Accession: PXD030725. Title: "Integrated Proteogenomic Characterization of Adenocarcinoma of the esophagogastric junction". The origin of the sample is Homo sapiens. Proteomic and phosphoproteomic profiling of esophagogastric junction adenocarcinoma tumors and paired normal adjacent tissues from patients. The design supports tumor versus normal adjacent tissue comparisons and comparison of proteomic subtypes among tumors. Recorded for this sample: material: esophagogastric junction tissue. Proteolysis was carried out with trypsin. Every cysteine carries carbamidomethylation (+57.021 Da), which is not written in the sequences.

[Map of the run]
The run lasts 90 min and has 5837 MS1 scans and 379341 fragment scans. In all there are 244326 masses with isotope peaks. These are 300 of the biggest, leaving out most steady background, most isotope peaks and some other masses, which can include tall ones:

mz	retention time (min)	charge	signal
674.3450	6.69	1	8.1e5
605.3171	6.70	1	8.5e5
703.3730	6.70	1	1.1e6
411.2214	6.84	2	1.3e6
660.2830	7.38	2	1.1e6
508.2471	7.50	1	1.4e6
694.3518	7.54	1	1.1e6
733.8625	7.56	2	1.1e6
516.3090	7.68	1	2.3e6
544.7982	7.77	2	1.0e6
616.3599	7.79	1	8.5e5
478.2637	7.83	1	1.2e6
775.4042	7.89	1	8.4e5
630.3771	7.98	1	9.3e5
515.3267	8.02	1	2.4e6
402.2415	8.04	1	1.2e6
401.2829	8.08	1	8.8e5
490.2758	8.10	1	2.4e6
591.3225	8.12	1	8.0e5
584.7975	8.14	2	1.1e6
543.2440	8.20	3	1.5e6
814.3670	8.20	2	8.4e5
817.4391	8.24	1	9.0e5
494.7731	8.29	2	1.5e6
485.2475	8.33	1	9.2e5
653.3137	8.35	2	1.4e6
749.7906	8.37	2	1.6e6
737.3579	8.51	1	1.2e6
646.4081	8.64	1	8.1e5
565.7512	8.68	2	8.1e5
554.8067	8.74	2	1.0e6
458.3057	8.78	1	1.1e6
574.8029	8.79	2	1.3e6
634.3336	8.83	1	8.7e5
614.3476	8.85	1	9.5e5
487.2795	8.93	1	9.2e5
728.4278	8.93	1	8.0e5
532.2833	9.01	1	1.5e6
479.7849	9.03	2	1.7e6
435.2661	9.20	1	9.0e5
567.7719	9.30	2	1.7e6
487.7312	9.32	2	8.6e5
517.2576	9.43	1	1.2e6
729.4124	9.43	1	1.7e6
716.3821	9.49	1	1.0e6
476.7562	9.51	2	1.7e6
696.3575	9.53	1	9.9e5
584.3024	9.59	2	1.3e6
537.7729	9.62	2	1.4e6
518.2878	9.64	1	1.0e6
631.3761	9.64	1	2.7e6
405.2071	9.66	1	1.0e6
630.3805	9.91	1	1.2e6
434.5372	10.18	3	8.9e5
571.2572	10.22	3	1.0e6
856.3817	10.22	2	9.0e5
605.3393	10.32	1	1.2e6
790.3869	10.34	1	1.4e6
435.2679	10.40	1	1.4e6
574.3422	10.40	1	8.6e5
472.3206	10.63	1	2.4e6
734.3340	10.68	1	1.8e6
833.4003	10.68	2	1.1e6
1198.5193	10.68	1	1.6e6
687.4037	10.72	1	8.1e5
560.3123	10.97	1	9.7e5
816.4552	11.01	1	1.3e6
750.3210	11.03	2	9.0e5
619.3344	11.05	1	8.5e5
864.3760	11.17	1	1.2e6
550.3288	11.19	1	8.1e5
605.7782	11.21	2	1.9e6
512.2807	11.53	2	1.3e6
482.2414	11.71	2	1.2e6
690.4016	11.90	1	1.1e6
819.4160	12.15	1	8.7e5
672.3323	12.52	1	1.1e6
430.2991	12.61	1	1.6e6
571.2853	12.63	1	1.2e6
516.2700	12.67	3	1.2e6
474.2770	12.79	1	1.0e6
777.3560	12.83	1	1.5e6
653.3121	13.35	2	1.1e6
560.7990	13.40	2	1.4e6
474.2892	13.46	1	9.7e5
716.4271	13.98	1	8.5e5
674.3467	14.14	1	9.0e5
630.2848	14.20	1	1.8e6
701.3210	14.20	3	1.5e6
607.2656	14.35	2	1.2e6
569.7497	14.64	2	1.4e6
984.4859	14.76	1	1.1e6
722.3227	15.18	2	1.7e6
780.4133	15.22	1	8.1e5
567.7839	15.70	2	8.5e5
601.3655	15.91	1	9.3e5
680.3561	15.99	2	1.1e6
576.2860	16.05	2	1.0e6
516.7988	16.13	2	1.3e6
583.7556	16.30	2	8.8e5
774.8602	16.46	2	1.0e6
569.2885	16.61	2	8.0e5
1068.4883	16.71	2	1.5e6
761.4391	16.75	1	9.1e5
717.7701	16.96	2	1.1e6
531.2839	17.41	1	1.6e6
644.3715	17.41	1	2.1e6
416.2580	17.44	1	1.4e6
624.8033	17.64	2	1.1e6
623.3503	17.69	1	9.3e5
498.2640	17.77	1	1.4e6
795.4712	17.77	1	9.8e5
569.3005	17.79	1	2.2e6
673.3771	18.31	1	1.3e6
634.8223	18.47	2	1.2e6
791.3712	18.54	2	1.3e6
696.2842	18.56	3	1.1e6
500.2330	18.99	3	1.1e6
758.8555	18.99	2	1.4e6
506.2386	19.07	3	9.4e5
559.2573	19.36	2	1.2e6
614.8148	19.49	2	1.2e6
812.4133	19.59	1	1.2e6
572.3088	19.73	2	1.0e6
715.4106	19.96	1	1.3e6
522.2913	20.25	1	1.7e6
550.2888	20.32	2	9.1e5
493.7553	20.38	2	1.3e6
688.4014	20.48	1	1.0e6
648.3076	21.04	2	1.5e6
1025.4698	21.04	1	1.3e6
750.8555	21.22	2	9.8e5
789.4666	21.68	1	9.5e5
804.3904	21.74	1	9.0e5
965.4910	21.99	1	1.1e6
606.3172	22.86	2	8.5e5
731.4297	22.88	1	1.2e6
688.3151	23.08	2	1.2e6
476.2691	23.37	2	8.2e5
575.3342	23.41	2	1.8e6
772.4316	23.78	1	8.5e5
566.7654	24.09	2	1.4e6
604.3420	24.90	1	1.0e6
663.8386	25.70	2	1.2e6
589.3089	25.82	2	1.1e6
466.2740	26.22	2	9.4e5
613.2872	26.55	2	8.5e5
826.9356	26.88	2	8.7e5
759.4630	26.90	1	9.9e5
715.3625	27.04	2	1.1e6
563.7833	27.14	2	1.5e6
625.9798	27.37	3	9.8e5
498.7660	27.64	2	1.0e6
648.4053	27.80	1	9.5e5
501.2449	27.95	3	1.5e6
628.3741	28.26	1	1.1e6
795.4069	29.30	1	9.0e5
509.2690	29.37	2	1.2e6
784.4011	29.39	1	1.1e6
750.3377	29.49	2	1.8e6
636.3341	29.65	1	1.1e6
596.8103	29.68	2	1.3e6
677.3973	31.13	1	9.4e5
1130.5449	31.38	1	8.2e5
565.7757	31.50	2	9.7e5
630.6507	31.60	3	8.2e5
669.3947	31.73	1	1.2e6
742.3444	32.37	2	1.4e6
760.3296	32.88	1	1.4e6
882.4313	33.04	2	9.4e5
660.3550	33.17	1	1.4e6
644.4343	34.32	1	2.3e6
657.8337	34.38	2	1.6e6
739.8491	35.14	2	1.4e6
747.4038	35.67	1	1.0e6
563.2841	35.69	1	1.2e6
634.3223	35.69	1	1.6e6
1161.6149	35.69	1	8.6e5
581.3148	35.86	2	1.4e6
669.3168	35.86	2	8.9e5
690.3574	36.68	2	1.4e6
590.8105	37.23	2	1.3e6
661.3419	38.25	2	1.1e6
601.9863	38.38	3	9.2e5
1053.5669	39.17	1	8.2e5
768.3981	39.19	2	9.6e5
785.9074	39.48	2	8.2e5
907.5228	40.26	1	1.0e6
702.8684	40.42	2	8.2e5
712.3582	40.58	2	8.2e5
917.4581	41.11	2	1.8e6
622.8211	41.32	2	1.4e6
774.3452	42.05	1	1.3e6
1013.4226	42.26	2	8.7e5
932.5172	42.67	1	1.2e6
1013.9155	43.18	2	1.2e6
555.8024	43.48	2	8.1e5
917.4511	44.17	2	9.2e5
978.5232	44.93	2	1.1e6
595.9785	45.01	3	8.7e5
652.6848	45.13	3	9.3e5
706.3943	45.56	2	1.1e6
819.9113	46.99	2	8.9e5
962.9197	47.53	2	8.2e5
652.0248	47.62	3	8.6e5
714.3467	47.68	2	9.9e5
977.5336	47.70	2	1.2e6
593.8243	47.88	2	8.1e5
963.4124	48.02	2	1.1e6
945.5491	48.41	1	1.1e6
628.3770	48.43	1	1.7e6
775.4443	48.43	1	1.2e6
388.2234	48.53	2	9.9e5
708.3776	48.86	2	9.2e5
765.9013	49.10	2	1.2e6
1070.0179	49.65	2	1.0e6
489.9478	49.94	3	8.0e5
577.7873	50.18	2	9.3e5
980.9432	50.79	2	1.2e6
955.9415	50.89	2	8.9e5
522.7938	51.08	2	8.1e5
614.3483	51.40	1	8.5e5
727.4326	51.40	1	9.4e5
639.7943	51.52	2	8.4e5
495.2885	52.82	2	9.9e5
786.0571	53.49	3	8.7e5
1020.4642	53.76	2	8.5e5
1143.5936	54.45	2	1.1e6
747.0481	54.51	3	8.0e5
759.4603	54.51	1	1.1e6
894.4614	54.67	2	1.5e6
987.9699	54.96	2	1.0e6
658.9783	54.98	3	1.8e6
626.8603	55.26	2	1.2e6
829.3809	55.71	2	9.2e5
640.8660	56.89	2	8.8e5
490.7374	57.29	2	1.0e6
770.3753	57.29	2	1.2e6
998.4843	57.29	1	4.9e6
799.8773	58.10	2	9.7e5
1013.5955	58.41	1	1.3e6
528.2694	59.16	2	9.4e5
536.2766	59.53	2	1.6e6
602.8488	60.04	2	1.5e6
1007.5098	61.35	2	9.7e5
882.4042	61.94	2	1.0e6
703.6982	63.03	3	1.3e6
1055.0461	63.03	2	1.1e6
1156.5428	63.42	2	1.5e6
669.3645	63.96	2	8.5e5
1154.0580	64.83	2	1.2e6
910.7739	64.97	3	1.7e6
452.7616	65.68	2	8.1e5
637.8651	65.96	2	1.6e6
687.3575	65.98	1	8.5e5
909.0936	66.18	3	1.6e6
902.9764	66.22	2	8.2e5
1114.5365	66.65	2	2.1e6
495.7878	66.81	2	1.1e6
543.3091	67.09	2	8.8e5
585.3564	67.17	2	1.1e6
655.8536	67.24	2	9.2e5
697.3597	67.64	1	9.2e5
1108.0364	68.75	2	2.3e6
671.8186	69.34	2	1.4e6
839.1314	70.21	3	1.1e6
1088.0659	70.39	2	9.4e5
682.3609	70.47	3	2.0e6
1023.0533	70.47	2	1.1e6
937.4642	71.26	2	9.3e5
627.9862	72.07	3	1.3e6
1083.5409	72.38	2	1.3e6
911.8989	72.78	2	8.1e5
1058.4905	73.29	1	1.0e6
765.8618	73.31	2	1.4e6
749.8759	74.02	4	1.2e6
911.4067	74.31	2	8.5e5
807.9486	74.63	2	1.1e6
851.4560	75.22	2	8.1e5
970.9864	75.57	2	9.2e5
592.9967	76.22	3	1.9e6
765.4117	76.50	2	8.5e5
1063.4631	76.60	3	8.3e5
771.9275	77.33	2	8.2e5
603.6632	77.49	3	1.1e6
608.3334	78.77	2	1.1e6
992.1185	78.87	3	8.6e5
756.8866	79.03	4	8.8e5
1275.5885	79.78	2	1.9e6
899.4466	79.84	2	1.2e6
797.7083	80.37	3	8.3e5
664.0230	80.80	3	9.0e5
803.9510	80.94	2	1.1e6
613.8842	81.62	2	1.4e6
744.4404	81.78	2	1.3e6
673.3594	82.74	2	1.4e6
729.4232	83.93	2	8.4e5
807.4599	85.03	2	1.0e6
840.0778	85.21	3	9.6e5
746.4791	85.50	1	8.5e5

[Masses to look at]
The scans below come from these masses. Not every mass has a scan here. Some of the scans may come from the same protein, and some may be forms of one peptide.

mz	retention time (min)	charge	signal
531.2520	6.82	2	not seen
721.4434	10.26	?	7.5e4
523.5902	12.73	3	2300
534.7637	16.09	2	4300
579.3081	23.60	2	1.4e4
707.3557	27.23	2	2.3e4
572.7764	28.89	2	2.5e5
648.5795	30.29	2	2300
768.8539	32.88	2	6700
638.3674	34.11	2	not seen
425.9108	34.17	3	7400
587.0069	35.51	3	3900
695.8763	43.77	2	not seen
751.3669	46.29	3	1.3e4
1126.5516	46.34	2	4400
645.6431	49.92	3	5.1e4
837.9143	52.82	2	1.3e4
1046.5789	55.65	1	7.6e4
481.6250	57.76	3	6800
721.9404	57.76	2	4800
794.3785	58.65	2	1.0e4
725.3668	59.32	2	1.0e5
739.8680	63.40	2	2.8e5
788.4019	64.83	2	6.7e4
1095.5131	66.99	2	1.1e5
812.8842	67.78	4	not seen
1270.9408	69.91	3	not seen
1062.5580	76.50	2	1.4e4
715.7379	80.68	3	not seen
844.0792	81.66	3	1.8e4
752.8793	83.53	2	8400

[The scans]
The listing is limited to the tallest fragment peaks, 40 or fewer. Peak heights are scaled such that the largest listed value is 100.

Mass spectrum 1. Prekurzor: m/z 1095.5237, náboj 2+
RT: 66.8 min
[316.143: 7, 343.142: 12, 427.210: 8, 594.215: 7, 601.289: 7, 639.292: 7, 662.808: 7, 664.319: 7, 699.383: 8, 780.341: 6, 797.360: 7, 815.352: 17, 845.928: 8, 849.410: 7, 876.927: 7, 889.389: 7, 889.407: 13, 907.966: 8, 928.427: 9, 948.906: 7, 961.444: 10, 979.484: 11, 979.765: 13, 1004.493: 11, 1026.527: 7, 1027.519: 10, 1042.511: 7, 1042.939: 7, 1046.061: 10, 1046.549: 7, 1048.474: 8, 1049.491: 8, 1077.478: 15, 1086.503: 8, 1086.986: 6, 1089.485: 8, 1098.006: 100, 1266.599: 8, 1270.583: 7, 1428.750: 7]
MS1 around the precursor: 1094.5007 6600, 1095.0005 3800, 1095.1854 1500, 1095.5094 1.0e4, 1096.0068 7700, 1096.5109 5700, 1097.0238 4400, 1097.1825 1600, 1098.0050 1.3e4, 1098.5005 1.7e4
Peak identities:
b(7)	815.352
b(8)	928.427
y(9)	961.444
b(9)	1027.519
y(10)	1048.474
precursor-H2O^2	1086.503
precursor-NH3^2	1086.986
Interpretation: SPECLDLLVDSGAEVEATER, probability 0.90
Source protein: Nuclear factor NF-kappa-B p100 subunit (NFKB2, Q00653)

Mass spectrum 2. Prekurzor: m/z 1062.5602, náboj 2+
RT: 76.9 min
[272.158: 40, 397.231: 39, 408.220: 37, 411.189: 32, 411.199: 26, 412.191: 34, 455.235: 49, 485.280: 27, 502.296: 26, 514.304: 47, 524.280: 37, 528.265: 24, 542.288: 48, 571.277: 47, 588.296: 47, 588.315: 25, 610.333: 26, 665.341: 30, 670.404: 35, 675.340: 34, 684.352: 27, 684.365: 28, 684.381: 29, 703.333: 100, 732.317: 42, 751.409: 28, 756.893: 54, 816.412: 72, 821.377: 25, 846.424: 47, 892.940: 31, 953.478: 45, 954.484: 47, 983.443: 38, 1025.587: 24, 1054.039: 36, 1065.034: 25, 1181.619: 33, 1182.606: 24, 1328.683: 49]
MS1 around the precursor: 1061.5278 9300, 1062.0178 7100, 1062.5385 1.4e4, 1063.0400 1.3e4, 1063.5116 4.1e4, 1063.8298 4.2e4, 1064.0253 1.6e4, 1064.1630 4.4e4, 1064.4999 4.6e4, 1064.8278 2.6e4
Peak identities:
internal-SAL	272.158
b(5)-H2O	411.199
b(6)-H2O	524.280
b(6)	542.288
y(5)-NH3	571.277
y(5)	588.315
b(8)	684.365
y(6)	703.333
y(7)	816.412
y(8)	953.478
y(8) iso1	954.484
precursor-NH3^2	1054.039
Interpretation: AAQSALAAIFNLHLDQTPSR, probability 0.90
Source protein: Double-stranded RNA-specific editase 1 (ADARB1, P78563)

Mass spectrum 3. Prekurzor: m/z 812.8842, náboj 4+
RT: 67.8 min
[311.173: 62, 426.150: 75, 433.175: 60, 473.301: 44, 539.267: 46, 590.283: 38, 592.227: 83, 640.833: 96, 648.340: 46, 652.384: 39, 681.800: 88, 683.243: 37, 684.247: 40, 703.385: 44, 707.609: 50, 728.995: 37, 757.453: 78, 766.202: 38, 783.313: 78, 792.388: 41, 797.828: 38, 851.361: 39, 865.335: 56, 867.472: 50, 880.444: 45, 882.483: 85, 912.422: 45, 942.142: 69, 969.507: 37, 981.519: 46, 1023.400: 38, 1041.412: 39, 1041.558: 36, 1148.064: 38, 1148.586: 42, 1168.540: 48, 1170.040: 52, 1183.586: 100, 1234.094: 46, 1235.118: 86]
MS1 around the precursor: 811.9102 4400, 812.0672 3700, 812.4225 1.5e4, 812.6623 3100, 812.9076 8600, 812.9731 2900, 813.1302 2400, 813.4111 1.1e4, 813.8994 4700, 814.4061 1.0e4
Peak identities:
b(4)	426.150
b(8)-H2O^2	433.175
y(4)	473.301
b(6)	683.243
y(13)-H2O^2	703.385
y(7)	757.453
b(8)-H2O	865.335
y(15)^2	867.472
y(17)^2	981.519
b(10)-H2O	1023.400
b(10)	1041.412
y(20)^2	1148.064
y(21)^2	1183.586
y(22)^2	1234.094
Interpretation: HAGCPCVTASMDDIYFEHTISVGQVVNIK, probability 0.90
Source protein: Acyl-coenzyme A thioesterase 11 (ACOT11, Q8WXI4)

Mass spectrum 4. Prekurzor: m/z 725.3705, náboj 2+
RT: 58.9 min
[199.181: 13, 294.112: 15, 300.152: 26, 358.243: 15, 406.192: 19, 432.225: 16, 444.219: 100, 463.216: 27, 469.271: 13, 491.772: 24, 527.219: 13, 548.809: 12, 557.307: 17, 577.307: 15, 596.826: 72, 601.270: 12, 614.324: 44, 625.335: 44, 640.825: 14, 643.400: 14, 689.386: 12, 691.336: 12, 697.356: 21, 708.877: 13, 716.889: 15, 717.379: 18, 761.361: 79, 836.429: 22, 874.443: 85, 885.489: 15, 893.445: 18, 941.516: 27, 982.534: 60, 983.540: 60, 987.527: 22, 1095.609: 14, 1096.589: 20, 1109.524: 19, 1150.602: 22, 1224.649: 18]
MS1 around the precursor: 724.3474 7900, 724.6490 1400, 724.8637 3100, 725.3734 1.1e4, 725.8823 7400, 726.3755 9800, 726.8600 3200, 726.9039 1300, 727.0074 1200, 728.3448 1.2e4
Peak identities:
b(3)	300.152
y(4)	444.219
b(4)	463.216
y(5)	557.307
y(6)	614.324
b(6)	689.386
y(7)	761.361
b(7)	836.429
y(8)	874.443
b(8)	893.445
y(9)	987.527
y(10)	1150.602
Interpretation: AVEYLLM(+15.99)GIPGDR, probability 0.99
Source protein: UV excision repair protein RAD23 homolog B (RAD23B, P54727)

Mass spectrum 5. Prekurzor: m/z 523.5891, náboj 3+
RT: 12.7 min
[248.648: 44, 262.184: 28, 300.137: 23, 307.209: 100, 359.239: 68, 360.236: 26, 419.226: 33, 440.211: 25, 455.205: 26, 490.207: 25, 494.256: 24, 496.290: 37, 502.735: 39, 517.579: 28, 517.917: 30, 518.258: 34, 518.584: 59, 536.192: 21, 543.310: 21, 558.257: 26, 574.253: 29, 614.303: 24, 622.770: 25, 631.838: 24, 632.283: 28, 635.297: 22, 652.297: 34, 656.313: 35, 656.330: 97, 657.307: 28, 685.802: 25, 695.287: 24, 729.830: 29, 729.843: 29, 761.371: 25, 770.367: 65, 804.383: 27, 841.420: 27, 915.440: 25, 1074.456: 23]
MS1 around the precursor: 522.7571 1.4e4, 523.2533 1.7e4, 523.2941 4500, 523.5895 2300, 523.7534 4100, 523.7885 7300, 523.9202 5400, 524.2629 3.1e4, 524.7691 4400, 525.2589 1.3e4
Peak identities:
y(4)^2	248.648
b(3)-H2O	307.209
y(3)	359.239
y(4)	496.290
y(8)^2	502.735
precursor-H2O^3	517.579
precursor-NH3^3	517.917
y(9)^2	558.257
y(10)^2	622.770
y(5)	656.330
y(6)	770.367
y(7)	841.420
Interpretation: KPVEE(-18.01)YANCHLAR, probability 0.50; alternatively KPVE(-18.01)EYANCHLAR, probability 0.35
Source protein: Serotransferrin (TF, P02787)

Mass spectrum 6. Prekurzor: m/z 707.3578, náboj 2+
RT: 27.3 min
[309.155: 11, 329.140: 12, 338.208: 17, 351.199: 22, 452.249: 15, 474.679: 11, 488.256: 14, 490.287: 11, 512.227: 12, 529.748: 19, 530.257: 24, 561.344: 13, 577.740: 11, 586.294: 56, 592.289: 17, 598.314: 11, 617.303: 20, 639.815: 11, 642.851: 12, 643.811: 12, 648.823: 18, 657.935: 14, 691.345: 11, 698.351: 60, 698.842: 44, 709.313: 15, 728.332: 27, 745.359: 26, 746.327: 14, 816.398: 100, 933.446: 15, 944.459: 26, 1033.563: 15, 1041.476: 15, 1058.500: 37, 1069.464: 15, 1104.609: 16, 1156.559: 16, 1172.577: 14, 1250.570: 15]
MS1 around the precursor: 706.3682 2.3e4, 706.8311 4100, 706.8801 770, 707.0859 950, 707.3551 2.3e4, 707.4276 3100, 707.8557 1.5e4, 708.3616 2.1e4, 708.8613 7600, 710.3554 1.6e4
Peak identities:
b(3)-H2O	338.208
y(3)	351.199
b(4)-H2O	452.249
y(4)	488.256
y(9)^2	529.748
y(10)^2	586.294
b(5)	598.314
y(5)	617.303
y(11)^2	642.851
precursor-H2O^2	698.351
precursor-NH3^2	698.842
y(6)-NH3	728.332
y(6)	745.359
y(7)	816.398
y(8)	944.459
y(9)-NH3	1041.476
y(9)	1058.500
b(11)-NH3	1250.570
Interpretation: ELLNQAQEHFGK, probability 0.99
Source protein: Serotransferrin (TF, P02787)

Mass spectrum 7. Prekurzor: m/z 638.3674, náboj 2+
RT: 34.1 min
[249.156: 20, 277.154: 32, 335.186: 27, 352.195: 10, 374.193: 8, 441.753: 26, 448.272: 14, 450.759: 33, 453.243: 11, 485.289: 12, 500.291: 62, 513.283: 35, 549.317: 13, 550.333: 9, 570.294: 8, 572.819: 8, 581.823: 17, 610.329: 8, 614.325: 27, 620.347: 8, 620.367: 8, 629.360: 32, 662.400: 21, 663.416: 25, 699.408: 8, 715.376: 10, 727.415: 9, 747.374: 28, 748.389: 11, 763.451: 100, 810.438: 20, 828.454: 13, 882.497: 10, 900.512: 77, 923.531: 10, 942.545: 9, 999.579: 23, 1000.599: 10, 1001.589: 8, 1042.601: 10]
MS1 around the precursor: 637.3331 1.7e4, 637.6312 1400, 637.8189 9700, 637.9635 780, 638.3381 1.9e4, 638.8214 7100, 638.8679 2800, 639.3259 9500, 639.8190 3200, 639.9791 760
Peak identities:
a(2)	249.156
b(2)	277.154
y(3)	335.186
internal-HTL	352.195
y(8)-H2O^2	441.753
y(4)	448.272
y(8)^2	450.759
internal-HTLT	453.243
y(9)^2	500.291
b(4)	513.283
y(5)	549.317
y(10)-H2O^2	572.819
y(10)^2	581.823
b(5)	614.325
precursor-H2O^2	629.360
y(6)	662.400
b(6)	727.415
y(7)	763.451
b(7)-H2O	810.438
b(7)	828.454
y(8)-H2O	882.497
y(8)	900.512
b(8)-H2O	923.531
y(9)	999.579
b(9)	1042.601
Interpretation: LYVHTLTITSK, probability 0.99
Source protein: GPI-anchor transamidase component PIGT (PIGT, Q969N2)

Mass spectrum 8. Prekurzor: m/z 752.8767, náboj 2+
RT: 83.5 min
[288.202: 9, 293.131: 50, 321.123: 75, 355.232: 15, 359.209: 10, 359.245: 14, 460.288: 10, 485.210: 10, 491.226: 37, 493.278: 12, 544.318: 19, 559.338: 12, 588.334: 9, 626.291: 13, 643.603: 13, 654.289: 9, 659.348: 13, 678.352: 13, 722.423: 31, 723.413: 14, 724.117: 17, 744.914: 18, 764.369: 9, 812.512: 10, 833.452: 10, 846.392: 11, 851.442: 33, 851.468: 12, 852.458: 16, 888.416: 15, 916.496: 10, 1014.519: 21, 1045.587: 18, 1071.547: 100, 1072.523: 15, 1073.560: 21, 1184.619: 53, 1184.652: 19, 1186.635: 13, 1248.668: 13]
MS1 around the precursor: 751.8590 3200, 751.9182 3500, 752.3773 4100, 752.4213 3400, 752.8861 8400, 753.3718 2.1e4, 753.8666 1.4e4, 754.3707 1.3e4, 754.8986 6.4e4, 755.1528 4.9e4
Peak identities:
y(2)	288.202
a(2)	293.131
b(2)	321.123
y(3)	359.245
y(4)	460.288
b(4)	491.226
b(5)	654.289
y(6)	722.423
y(7)-H2O	833.452
y(7)	851.468
y(8)	1014.519
y(9)	1071.547
y(10)	1184.619
Interpretation: (+26.02)-MYLGYEYVTAIR, probability 0.90
Source protein: Serotransferrin (TF, P02787)

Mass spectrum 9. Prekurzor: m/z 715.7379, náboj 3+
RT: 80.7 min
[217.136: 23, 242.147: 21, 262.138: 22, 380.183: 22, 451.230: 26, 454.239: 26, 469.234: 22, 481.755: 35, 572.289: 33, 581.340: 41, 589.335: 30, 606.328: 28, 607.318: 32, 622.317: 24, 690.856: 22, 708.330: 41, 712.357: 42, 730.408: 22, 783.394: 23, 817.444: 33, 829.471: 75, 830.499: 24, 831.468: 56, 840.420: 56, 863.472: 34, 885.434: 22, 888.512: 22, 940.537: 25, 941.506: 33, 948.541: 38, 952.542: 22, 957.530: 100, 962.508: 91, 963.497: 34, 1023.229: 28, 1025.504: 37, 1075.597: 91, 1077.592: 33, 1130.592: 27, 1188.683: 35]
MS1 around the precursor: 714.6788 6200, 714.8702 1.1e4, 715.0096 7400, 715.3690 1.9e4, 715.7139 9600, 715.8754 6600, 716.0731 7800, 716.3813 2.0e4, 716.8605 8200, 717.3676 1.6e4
Peak identities:
b(2)	242.147
internal-PANSV	469.234
b(8)^2	481.755
b(5)	589.335
y(8)	829.471
b(7)	831.468
b(17)-H2O^2	940.537
y(17)^2	952.542
y(9)	957.530
b(8)	962.508
b(9)	1075.597
b(10)	1188.683
Interpretation: LQPHLLEMLIQLPANSVTK, probability 0.90
Source protein: GPI-anchor transamidase component PIGT (PIGT, Q969N2)

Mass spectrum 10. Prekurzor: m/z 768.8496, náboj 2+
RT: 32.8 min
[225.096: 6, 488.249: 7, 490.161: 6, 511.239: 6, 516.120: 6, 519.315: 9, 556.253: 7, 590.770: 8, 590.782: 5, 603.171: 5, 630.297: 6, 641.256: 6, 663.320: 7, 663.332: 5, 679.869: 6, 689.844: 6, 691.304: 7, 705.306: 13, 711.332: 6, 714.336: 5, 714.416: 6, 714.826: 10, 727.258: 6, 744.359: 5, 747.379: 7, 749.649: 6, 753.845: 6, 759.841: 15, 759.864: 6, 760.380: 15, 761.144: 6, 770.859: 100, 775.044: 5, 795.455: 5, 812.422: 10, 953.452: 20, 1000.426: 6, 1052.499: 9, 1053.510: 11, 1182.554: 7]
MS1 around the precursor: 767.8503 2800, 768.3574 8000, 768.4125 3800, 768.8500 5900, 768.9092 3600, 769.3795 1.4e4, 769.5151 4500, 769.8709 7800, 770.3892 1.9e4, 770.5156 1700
Peak identities:
b(2)	225.096
y(12)-H2O^2	691.304
precursor-H2O^2	759.841
y(8)	953.452
y(9)	1052.499
y(9) iso1	1053.510
Interpretation: HSMEVGVCVEAYR, probability 0.90
Source protein: Acyl-coenzyme A thioesterase 11 (ACOT11, Q8WXI4)

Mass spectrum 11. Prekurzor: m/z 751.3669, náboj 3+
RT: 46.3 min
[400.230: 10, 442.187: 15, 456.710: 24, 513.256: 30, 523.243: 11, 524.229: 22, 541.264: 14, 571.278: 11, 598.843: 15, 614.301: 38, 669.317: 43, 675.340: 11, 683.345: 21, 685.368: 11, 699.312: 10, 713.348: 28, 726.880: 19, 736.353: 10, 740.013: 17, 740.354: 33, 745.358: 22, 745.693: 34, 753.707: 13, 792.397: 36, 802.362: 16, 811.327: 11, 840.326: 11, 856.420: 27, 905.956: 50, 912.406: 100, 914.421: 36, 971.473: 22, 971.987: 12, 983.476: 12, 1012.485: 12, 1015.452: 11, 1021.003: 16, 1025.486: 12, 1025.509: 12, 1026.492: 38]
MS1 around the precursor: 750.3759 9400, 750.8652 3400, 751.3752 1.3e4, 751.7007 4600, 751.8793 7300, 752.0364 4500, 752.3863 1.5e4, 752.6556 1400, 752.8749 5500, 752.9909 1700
Peak identities:
b(4)	442.187
y(7)^2	456.710
y(8)^2	513.256
b(5)-H2O	523.243
b(5)-NH3	524.229
b(5)	541.264
b(6)	669.317
y(11)^2	683.345
y(12)^2	726.880
precursor-H2O^3	745.358
precursor-NH3^3	745.693
y(13)^2	792.397
y(14)^2	856.420
y(15)^2	905.956
y(7)	912.406
y(17)-NH3^2	1012.485
b(9)	1015.452
y(17)^2	1021.003
y(8)	1025.486
Interpretation: NPTEVQMSQLVLPCHTNQR, probability 0.99
Source protein: Acyl-coenzyme A thioesterase 11 (ACOT11, Q8WXI4)

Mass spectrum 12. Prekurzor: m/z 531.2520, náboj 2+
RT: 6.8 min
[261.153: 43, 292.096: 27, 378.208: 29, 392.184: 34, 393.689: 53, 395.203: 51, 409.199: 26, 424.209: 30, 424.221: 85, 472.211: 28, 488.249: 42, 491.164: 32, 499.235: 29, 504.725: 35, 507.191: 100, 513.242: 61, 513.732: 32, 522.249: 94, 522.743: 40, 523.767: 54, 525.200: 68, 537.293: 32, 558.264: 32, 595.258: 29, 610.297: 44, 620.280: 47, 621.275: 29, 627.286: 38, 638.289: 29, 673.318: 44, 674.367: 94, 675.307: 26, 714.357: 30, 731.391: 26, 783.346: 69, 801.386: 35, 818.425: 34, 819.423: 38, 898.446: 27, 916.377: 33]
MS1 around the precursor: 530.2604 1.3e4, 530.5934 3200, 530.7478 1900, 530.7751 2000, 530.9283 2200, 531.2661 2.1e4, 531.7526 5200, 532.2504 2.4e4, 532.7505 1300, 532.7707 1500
Peak identities:
y(2)	261.153
internal-SGHI	395.203
y(3)	424.221
b(5)-H2O	507.191
precursor-H2O^2	522.249
precursor-NH3^2	522.743
b(5)	525.200
y(4)	537.293
a(6)	610.297
b(6)-H2O	620.280
b(6)-NH3	621.275
b(6)	638.289
y(5)	674.367
y(6)-NH3	714.357
y(6)	731.391
b(7)-H2O	783.346
y(7)-NH3	801.386
y(7)	818.425
Interpretation: ENSGHIYNK, probability 0.99
Source protein: Transmembrane protein 9B (TMEM9B, Q9NQ34)

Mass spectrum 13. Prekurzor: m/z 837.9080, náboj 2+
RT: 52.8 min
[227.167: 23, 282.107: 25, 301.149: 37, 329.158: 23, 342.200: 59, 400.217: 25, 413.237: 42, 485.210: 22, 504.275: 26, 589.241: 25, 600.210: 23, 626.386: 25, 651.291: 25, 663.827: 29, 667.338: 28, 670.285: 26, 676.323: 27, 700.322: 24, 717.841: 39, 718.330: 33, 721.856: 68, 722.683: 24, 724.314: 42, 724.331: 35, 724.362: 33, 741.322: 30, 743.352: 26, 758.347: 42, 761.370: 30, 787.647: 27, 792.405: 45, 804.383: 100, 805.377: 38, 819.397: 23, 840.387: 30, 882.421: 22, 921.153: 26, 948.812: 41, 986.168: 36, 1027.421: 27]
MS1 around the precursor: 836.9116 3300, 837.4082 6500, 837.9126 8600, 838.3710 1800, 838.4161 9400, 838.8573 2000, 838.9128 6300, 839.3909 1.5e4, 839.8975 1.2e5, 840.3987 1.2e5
Peak identities:
b(3)	342.200
b(4)	413.237
y(4)	504.275
b(6)-NH3	670.285
y(6)	676.323
b(7)-NH3	741.322
b(7)	758.347
y(7)	804.383
Interpretation: DLLANCAIQGDLESR, probability 0.90
Source protein: Acyl-coenzyme A thioesterase 11 (ACOT11, Q8WXI4)

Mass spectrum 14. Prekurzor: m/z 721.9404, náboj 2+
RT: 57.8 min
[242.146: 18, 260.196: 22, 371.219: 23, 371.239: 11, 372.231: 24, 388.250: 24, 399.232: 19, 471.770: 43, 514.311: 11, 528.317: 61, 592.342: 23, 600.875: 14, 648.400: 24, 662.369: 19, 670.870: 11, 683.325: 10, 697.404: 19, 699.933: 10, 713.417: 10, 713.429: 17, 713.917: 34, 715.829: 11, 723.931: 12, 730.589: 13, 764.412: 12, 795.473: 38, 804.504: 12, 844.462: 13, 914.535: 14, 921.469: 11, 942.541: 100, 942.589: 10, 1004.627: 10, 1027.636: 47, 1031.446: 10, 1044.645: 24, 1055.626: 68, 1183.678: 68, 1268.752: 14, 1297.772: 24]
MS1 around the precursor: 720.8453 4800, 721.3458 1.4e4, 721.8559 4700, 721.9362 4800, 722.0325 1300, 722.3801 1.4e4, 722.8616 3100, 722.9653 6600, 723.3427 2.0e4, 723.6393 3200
Peak identities:
y(2)	260.196
a(3)	371.239
y(3)	388.250
b(3)	399.232
b(8)^2	471.770
y(9)-NH3^2	514.311
b(9)^2	528.317
b(10)^2	592.342
y(10)^2	600.875
y(5)	648.400
precursor-NH3^2	713.429
b(7)	795.473
b(8)	942.541
y(9)-NH3	1027.636
y(9)	1044.645
b(9)	1055.626
b(10)	1183.678
Interpretation: IERPVTVFLQLK, probability 0.98
Source protein: Nuclear factor NF-kappa-B p100 subunit (NFKB2, Q00653)

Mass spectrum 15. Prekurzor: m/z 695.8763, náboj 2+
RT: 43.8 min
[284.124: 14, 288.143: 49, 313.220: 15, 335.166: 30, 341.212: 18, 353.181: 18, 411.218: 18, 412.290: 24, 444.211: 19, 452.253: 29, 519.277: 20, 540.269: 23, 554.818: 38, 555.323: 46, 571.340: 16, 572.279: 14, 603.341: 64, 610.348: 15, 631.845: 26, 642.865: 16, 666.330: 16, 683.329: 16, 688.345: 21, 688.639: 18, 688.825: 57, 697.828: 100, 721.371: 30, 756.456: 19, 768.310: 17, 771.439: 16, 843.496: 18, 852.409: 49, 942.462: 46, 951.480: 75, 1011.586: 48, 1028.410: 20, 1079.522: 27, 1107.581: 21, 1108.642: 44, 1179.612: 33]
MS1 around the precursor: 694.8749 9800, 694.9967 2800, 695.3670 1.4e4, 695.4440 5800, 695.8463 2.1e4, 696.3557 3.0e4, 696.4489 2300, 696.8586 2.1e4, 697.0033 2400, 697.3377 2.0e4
Peak identities:
b(4)	341.212
y(5)	519.277
y(7)	721.371
b(8)	771.439
y(8)	852.409
y(9)	951.480
y(11)	1107.581
Interpretation: VLAGVVMTTGTDVK, probability 0.99
Source protein: Double-stranded RNA-specific editase 1 (ADARB1, P78563)

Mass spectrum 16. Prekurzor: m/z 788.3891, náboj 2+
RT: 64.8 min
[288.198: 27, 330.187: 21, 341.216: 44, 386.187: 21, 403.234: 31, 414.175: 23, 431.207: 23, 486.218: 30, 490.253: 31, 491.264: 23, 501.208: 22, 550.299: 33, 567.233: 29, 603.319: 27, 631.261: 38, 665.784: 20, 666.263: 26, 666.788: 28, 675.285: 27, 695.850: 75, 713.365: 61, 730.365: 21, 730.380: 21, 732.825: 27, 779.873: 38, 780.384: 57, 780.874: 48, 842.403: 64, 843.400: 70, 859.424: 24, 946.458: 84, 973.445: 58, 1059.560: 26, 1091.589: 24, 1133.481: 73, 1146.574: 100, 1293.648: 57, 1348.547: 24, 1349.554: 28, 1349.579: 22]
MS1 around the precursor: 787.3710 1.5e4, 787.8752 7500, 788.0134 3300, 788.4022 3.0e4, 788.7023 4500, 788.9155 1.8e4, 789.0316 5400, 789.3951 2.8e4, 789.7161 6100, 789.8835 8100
Peak identities:
y(2)	288.198
y(3)	403.234
y(4)	490.253
precursor-NH3^2	779.873
b(8)	973.445
Interpretation: SPCRGRVCISDLR, probability 0.65
Source protein: Rhotekin (RTKN, Q9BST9), if the peptide is right
Probable co-eluting peptide: WPFSLSEQQLDAR (2+), giving b(3) 431.207, y(6) 730.380, y(7) 859.424, y(8) 946.458, y(10) 1146.574, y(11) 1293.648

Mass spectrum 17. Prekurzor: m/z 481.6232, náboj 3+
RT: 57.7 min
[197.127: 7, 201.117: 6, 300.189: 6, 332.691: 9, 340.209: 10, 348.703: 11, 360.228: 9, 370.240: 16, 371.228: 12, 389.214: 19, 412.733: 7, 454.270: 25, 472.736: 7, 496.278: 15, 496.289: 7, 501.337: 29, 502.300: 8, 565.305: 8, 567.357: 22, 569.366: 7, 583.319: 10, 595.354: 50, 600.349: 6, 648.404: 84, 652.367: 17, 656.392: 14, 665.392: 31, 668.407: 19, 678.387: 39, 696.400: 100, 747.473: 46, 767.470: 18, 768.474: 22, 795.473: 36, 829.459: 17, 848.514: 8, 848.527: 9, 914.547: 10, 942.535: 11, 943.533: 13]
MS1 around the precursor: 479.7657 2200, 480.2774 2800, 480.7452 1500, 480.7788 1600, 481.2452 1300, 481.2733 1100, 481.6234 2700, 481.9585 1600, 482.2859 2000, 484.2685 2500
The same neutral mass as scan 14, at another charge and at about the same time. The peaks in common include scan 14's b(7), b(8) and y(5).
Peak identities:
internal-PV	197.127
internal-VTV	300.189
b(6)^2	348.703
internal-VFL	360.228
y(3)-NH3	371.228
internal-FLQ	389.214
b(4)	496.289
y(4)	501.337
internal-FLQL	502.300
a(5)	567.357
b(5)	595.354
y(5)	648.404
y(11)-H2O^2	656.392
y(11)^2	665.392
a(6)	668.407
b(6)-H2O	678.387
b(6)	696.400
y(6)	747.473
a(7)	767.470
b(7)	795.473
y(7)	848.527
a(8)	914.547
b(8)	942.535
b(8) iso1	943.533
Interpretation: IERPVTVFLQLK, probability 0.99
Source protein: Nuclear factor NF-kappa-B p100 subunit (NFKB2, Q00653)

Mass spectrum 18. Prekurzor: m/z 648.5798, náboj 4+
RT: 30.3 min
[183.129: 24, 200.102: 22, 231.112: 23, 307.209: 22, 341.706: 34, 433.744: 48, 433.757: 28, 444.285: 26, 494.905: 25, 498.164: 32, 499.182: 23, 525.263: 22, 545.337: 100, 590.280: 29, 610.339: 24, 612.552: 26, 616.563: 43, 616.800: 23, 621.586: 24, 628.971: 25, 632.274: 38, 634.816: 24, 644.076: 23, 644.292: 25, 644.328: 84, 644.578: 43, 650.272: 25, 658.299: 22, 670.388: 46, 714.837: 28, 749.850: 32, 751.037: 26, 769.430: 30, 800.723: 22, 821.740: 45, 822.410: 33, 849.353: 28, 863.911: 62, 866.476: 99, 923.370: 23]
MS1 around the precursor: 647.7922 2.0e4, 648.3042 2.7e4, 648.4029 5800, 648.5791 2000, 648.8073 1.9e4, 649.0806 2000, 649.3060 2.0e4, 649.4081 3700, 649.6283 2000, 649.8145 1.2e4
Peak identities:
y(6)^2	341.706
y(8)^2	433.744
y(4)	444.285
y(5)	545.337
precursor-H2O^4	644.076
precursor-NH3^4	644.328
precursor-NH3^4 iso1	644.578
b(12)^2	749.850
y(7)	769.430
y(8)	866.476
Interpretation: K(+42.01)PVDEYKDCHLAQVPSHTVVAR, probability 0.20; alternatively KPVDEYK(+42.01)DCHLAQVPSHTVVAR, probability 0.15
Source protein: Serotransferrin (TF, P02787), if the peptide is right

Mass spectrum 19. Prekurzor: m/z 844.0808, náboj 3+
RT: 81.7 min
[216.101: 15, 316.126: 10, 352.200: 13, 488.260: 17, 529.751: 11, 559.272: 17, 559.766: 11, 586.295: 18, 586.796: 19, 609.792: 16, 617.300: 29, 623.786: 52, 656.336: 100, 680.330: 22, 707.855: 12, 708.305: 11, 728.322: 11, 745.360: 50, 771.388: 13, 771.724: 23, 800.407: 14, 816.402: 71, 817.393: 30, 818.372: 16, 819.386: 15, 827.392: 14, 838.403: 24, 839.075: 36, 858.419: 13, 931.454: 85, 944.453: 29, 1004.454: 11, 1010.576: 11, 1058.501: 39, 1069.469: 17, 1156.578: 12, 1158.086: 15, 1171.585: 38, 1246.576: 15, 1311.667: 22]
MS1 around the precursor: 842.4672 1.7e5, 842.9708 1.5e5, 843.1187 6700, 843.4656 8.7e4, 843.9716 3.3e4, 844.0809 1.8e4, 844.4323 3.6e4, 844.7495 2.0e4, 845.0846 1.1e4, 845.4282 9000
Against scan 6, the neutral mass is about 1116.52 Da heavier. Recurring here: scan 6's y(4), y(5), y(6), y(7), y(8), y(9), y(9)^2 and y(10)^2.
Peak identities:
internal-WE	316.126
y(4)	488.260
y(9)^2	529.751
b(10)^2	559.272
y(10)^2	586.295
y(10)^2 iso1	586.796
y(5)	617.300
b(11)^2	623.786
b(12)^2	680.330
y(6)-NH3	728.322
y(6)	745.360
y(20)^3	771.388
y(20)^3 iso1	771.724
y(13)^2	800.407
y(7)	816.402
b(8)	818.372
precursor-NH3^3	838.403
b(9)	931.454
y(8)	944.453
y(9)	1058.501
y(20)^2	1156.578
y(10)	1171.585
b(11)	1246.576
Interpretation: SMGGKEDLIWELLNQAQEHFGK, probability 0.99
Source protein: Serotransferrin (TF, P02787)

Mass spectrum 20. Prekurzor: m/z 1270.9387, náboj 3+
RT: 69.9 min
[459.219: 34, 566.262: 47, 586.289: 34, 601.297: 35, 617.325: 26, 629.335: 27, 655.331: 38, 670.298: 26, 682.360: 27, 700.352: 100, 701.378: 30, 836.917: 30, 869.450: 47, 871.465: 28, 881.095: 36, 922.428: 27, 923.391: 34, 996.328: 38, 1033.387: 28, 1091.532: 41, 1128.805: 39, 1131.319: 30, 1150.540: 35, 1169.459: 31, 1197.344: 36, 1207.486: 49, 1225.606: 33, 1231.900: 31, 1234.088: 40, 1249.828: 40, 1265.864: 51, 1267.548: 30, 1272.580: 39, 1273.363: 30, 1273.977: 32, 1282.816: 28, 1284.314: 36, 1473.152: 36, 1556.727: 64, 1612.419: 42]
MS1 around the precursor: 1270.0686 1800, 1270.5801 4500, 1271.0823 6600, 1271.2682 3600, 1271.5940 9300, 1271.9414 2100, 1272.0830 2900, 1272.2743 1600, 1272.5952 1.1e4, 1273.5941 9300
Peak identities: nothing assigned
Interpretation: not identified

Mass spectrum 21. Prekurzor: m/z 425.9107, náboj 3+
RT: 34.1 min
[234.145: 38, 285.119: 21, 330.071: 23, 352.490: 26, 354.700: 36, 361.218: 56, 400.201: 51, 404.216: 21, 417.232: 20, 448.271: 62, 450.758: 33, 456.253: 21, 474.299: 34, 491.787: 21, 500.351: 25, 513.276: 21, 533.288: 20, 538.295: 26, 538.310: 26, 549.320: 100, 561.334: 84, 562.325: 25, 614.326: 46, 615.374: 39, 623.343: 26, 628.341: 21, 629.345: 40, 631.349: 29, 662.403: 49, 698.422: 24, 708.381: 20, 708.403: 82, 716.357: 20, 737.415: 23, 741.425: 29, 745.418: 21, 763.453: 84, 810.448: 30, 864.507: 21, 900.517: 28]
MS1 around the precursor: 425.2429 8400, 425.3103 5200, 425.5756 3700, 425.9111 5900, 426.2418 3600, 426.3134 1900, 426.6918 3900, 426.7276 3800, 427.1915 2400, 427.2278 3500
The same neutral mass as scan 7, in a different charge state and at about the same time. Shared peaks include that scan's b(4), b(5), y(4), y(5), y(6), y(7), y(8) and y(8)^2.
Peak identities:
y(2)	234.145
y(4)	448.271
y(8)^2	450.758
y(9)-NH3^2	491.787
b(4)	513.276
y(5)	549.320
b(5)	614.326
y(6)	662.403
y(7)	763.453
b(7)-H2O	810.448
y(8)	900.517
Interpretation: LYVHTLTITSK, probability 0.99
Source protein: GPI-anchor transamidase component PIGT (PIGT, Q969N2)

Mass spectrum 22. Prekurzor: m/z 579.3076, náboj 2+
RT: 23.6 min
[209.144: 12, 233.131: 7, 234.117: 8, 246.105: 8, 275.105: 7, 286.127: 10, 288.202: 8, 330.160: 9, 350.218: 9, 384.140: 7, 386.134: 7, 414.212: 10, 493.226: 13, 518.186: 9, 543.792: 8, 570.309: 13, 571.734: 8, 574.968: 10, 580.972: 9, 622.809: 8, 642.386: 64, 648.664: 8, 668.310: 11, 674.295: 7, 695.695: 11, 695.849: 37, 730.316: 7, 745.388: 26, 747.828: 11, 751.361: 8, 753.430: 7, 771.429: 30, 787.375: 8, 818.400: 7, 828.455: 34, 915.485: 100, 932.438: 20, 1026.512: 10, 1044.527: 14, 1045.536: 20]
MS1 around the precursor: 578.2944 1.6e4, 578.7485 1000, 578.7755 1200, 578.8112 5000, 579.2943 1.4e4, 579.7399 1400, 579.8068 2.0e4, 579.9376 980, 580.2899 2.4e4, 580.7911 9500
Peak identities:
b(3)	330.160
precursor-H2O^2	570.309
y(6)	642.386
b(7)	674.295
y(7)-H2O	753.430
y(7)	771.429
b(8)	787.375
y(8)	828.455
y(9)	915.485
y(10)-H2O	1026.512
y(10)	1044.527
Interpretation: IESGEGTIPVR, probability 0.99
Source protein: Double-stranded RNA-specific editase 1 (ADARB1, P78563)

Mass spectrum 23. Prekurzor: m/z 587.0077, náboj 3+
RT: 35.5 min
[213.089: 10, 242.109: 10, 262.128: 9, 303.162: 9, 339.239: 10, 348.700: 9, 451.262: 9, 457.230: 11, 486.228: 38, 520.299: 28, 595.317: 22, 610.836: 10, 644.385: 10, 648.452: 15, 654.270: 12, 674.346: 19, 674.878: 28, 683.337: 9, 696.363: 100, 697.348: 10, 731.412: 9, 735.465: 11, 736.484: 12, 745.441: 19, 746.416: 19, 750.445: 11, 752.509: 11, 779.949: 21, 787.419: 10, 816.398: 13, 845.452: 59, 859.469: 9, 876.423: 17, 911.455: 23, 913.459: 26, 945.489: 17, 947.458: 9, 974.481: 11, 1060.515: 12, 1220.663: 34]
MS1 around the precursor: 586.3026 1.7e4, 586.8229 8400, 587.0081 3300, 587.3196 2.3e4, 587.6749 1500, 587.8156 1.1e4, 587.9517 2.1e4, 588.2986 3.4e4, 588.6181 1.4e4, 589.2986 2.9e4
Peak identities:
internal-PLK	339.239
y(4)	486.228
y(14)^3	520.299
y(11)^2	610.836
y(12)^2	674.878
y(6)	696.363
y(13)^2	731.412
b(7)	735.465
y(14)^2	779.949
y(8)	911.455
y(11)	1220.663
Interpretation: SLPLKPVISQPIHDSK, probability 0.99
Source protein: Nuclear factor NF-kappa-B p100 subunit (NFKB2, Q00653)

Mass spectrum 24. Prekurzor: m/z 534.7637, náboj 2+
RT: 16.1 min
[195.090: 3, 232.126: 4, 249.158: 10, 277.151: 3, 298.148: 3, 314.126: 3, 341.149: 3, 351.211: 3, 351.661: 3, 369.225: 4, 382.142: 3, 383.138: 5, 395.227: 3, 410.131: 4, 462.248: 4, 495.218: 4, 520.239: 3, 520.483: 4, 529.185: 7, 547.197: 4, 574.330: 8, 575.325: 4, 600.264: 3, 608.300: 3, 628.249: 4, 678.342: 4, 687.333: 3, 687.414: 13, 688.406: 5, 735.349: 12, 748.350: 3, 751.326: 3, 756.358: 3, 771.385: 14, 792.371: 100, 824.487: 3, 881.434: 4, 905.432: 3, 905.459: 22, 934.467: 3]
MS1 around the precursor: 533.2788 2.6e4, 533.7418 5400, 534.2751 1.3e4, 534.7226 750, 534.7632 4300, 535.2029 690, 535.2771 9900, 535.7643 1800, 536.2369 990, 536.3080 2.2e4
Peak identities:
a(2)	249.158
b(2)	277.151
y(4)	462.248
y(6)	678.342
y(7)	735.349
y(8)	792.371
y(9)	905.459
Interpretation: YLGGTDDTVK, probability 0.99
Source protein: Liver carboxylesterase 1 (CES1, P23141)

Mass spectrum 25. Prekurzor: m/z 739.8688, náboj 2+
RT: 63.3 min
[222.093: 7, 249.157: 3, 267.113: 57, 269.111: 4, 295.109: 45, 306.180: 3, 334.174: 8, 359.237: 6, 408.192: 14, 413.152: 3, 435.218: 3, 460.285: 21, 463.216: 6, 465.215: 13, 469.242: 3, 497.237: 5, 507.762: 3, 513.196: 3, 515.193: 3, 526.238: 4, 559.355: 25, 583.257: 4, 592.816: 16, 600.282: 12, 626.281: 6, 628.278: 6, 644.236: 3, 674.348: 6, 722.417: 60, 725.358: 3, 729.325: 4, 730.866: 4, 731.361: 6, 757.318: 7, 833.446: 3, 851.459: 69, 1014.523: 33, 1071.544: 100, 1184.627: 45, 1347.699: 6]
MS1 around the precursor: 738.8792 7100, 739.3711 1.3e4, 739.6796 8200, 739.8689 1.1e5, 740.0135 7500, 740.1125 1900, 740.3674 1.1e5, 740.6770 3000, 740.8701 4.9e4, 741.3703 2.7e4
Compared with scan 8, this peptide measures about 26.02 Da lighter. Recurring here: scan 8's y(3), y(4), y(6), y(7), y(8), y(9) and y(10). Moved by the same mass: scan 8's b(2) to 295.109, b(4) to 465.215, b(5) to 628.278.
Peak identities:
a(2)	267.113
b(2)	295.109
internal-YLG	334.174
y(3)	359.237
b(3)	408.192
y(4)	460.285
internal-LGYE	463.216
b(4)	465.215
internal-YLGY	497.237
y(8)^2	507.762
internal-GYEY	513.196
y(5)	559.355
y(10)^2	592.816
a(5)	600.282
b(5)	628.278
y(11)^2	674.348
y(6)	722.417
a(6)	729.325
precursor-H2O^2	730.866
precursor-NH3^2	731.361
b(6)	757.318
y(7)-H2O	833.446
y(7)	851.459
y(8)	1014.523
y(9)	1071.544
y(10)	1184.627
y(11)	1347.699
Interpretation: MYLGYEYVTAIR, probability 0.99
Source protein: Serotransferrin (TF, P02787)

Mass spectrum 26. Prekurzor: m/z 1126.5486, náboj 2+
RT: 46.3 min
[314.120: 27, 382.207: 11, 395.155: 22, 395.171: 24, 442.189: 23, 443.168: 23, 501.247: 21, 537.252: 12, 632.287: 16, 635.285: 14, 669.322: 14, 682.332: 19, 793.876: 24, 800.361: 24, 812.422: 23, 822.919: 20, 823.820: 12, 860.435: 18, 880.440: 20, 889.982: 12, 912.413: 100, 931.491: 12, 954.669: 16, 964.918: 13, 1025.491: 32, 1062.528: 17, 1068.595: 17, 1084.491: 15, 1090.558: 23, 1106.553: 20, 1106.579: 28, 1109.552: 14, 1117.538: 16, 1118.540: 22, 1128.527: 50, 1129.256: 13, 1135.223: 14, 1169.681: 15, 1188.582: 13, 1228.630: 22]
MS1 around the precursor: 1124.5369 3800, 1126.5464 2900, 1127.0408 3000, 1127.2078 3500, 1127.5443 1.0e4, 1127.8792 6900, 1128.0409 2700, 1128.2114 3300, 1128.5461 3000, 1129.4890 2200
Same neutral mass as scan 11, at another charge and at about the same time. The peaks in common include scan 11's b(4), b(6), y(7) and y(8).
Peak identities:
b(4)	442.189
y(4)-NH3	501.247
b(6)	669.322
b(7)	800.361
y(7)	912.413
y(8)	1025.491
y(9)-H2O	1106.553
precursor-H2O^2	1117.538
b(10)	1128.527
Interpretation: NPTEVQMSQLVLPCHTNQR, probability 0.90
Source protein: Acyl-coenzyme A thioesterase 11 (ACOT11, Q8WXI4)

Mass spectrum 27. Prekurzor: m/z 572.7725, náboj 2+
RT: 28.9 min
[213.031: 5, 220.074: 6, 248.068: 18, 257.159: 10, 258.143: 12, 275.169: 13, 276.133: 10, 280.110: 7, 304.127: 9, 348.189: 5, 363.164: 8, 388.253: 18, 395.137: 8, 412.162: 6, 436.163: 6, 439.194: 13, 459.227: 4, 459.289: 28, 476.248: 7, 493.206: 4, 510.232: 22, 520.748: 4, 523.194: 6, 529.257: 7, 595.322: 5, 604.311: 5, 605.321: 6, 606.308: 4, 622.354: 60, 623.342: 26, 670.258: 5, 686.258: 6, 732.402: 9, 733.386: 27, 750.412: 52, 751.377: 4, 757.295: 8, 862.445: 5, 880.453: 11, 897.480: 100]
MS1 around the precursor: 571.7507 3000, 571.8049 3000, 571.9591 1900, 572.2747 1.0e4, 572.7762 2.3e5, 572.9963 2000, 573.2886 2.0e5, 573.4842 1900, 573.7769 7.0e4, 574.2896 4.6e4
Peak identities: nothing assigned
Interpretation: unidentified

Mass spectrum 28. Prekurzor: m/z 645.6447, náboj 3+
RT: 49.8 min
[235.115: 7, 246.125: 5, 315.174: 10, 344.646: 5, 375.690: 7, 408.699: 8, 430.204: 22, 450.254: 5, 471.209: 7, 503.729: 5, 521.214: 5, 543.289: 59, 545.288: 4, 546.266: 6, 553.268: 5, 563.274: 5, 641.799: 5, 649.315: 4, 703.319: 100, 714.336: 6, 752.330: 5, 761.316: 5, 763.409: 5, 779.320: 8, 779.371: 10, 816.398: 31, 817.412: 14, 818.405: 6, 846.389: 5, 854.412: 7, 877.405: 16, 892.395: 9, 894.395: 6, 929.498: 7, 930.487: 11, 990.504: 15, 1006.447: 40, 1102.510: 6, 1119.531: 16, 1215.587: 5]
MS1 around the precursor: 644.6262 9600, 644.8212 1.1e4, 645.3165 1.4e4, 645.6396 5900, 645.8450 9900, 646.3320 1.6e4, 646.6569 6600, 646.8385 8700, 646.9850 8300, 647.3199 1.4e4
Peak identities:
y(3)	315.174
y(7)^2	408.699
y(4)	430.204
b(8)^2	503.729
y(5)	543.289
y(6)	703.319
b(6)	714.336
y(7)	816.398
y(14)^2	854.412
b(7)	877.405
y(8)	929.498
b(8)	1006.447
b(9)-NH3	1102.510
b(9)	1119.531
b(10)-NH3	1215.587
Interpretation: NLNEKDYELLCLDGT(-18.01)R, probability 0.75; alternatively NLNEKDYELLCLD(-18.01)GTR, probability 0.15
Source protein: Serotransferrin (TF, P02787)

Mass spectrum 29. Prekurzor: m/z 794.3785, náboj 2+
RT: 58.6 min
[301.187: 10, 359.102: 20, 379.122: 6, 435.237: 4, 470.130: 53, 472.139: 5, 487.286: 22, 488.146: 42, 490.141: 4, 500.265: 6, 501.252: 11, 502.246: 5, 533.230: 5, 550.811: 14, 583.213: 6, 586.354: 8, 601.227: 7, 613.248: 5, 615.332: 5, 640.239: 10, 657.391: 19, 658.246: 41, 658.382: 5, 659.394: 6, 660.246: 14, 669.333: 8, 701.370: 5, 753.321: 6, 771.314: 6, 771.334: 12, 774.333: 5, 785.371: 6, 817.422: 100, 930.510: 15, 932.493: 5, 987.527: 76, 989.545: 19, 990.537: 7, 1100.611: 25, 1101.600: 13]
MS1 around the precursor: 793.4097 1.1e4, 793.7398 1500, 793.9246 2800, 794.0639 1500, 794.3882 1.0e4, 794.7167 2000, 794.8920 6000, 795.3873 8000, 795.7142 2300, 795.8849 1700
Peak identities:
y(3)	301.187
b(3)	359.102
b(4)-H2O	470.130
y(5)	487.286
b(4)	488.146
y(11)^2	550.811
b(5)-H2O	583.213
y(6)	586.354
b(5)	601.227
y(12)^2	615.332
b(6)-H2O	640.239
y(7)	657.391
b(6)	658.246
b(7)-H2O	753.321
b(7)	771.334
precursor-H2O^2	785.371
y(8)	817.422
y(9)	930.510
y(10)	987.527
y(11)	1100.611
Interpretation: (-17.03)-QCSELGICAVSVGPK, probability 0.99
Source protein: Nuclear factor NF-kappa-B p100 subunit (NFKB2, Q00653)

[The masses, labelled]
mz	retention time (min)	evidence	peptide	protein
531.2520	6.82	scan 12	ENSGHIYNK	TMEM9B
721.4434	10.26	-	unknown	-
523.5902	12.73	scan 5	KPVEE(-18.01)YANCHLAR (site uncertain)	TF
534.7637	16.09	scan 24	YLGGTDDTVK	CES1
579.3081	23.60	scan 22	IESGEGTIPVR	ADARB1
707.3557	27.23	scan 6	ELLNQAQEHFGK	TF
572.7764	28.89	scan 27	unknown	-
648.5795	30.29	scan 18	K(+42.01)PVDEYKDCHLAQVPSHTVVAR (only a guess)	TF, if the peptide is right
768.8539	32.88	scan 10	HSMEVGVCVEAYR	ACOT11
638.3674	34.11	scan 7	LYVHTLTITSK	PIGT
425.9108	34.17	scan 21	LYVHTLTITSK	PIGT
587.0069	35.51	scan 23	SLPLKPVISQPIHDSK	NFKB2
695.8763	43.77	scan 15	VLAGVVMTTGTDVK	ADARB1
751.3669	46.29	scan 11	NPTEVQMSQLVLPCHTNQR	ACOT11
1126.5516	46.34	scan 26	NPTEVQMSQLVLPCHTNQR	ACOT11
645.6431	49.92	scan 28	NLNEKDYELLCLDGT(-18.01)R (site uncertain)	TF
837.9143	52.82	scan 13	DLLANCAIQGDLESR	ACOT11
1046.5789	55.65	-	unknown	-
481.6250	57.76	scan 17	IERPVTVFLQLK	NFKB2
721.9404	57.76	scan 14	IERPVTVFLQLK	NFKB2
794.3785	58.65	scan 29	(-17.03)-QCSELGICAVSVGPK	NFKB2
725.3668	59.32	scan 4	AVEYLLM(+15.99)GIPGDR	RAD23B
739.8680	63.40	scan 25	MYLGYEYVTAIR	TF
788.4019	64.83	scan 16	SPCRGRVCISDLR (uncertain)	RTKN, if the peptide is right
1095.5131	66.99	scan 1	SPECLDLLVDSGAEVEATER	NFKB2
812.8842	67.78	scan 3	HAGCPCVTASMDDIYFEHTISVGQVVNIK	ACOT11
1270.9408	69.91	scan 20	unknown	-
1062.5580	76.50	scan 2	AAQSALAAIFNLHLDQTPSR	ADARB1
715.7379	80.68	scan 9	LQPHLLEMLIQLPANSVTK	PIGT
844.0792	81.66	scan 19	SMGGKEDLIWELLNQAQEHFGK	TF
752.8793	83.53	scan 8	(+26.02)-MYLGYEYVTAIR	TF

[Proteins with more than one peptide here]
- Scans 1, 14, 17, 23 and 29: 4 peptides of Nuclear factor NF-kappa-B p100 subunit (NFKB2, Q00653). These scans cover residues 113-127, 206-221, 299-310 and 612-631 of its 900 residues.
- Scans 2, 15 and 22: 3 peptides of Double-stranded RNA-specific editase 1 (ADARB1, P78563). These scans cover residues 288-307, 351-364 and 524-534 of its 741 residues.
- Scans 3, 10, 11, 13 and 26: 4 peptides of Acyl-coenzyme A thioesterase 11 (ACOT11, Q8WXI4). These scans cover residues 43-61, 84-112, 193-207 and 294-306 of its 607 residues.
- Scans 5, 6, 8, 19, 25 and 28: 5 peptides of Serotransferrin (TF, P02787). These scans cover residues 274-295, 332-343 and 572-600 of its 698 residues. Scan 18 may belong here too.
- Scans 7, 9 and 21: 2 peptides of GPI-anchor transamidase component PIGT (PIGT, Q969N2). These scans cover residues 395-405 and 423-441 of its 578 residues.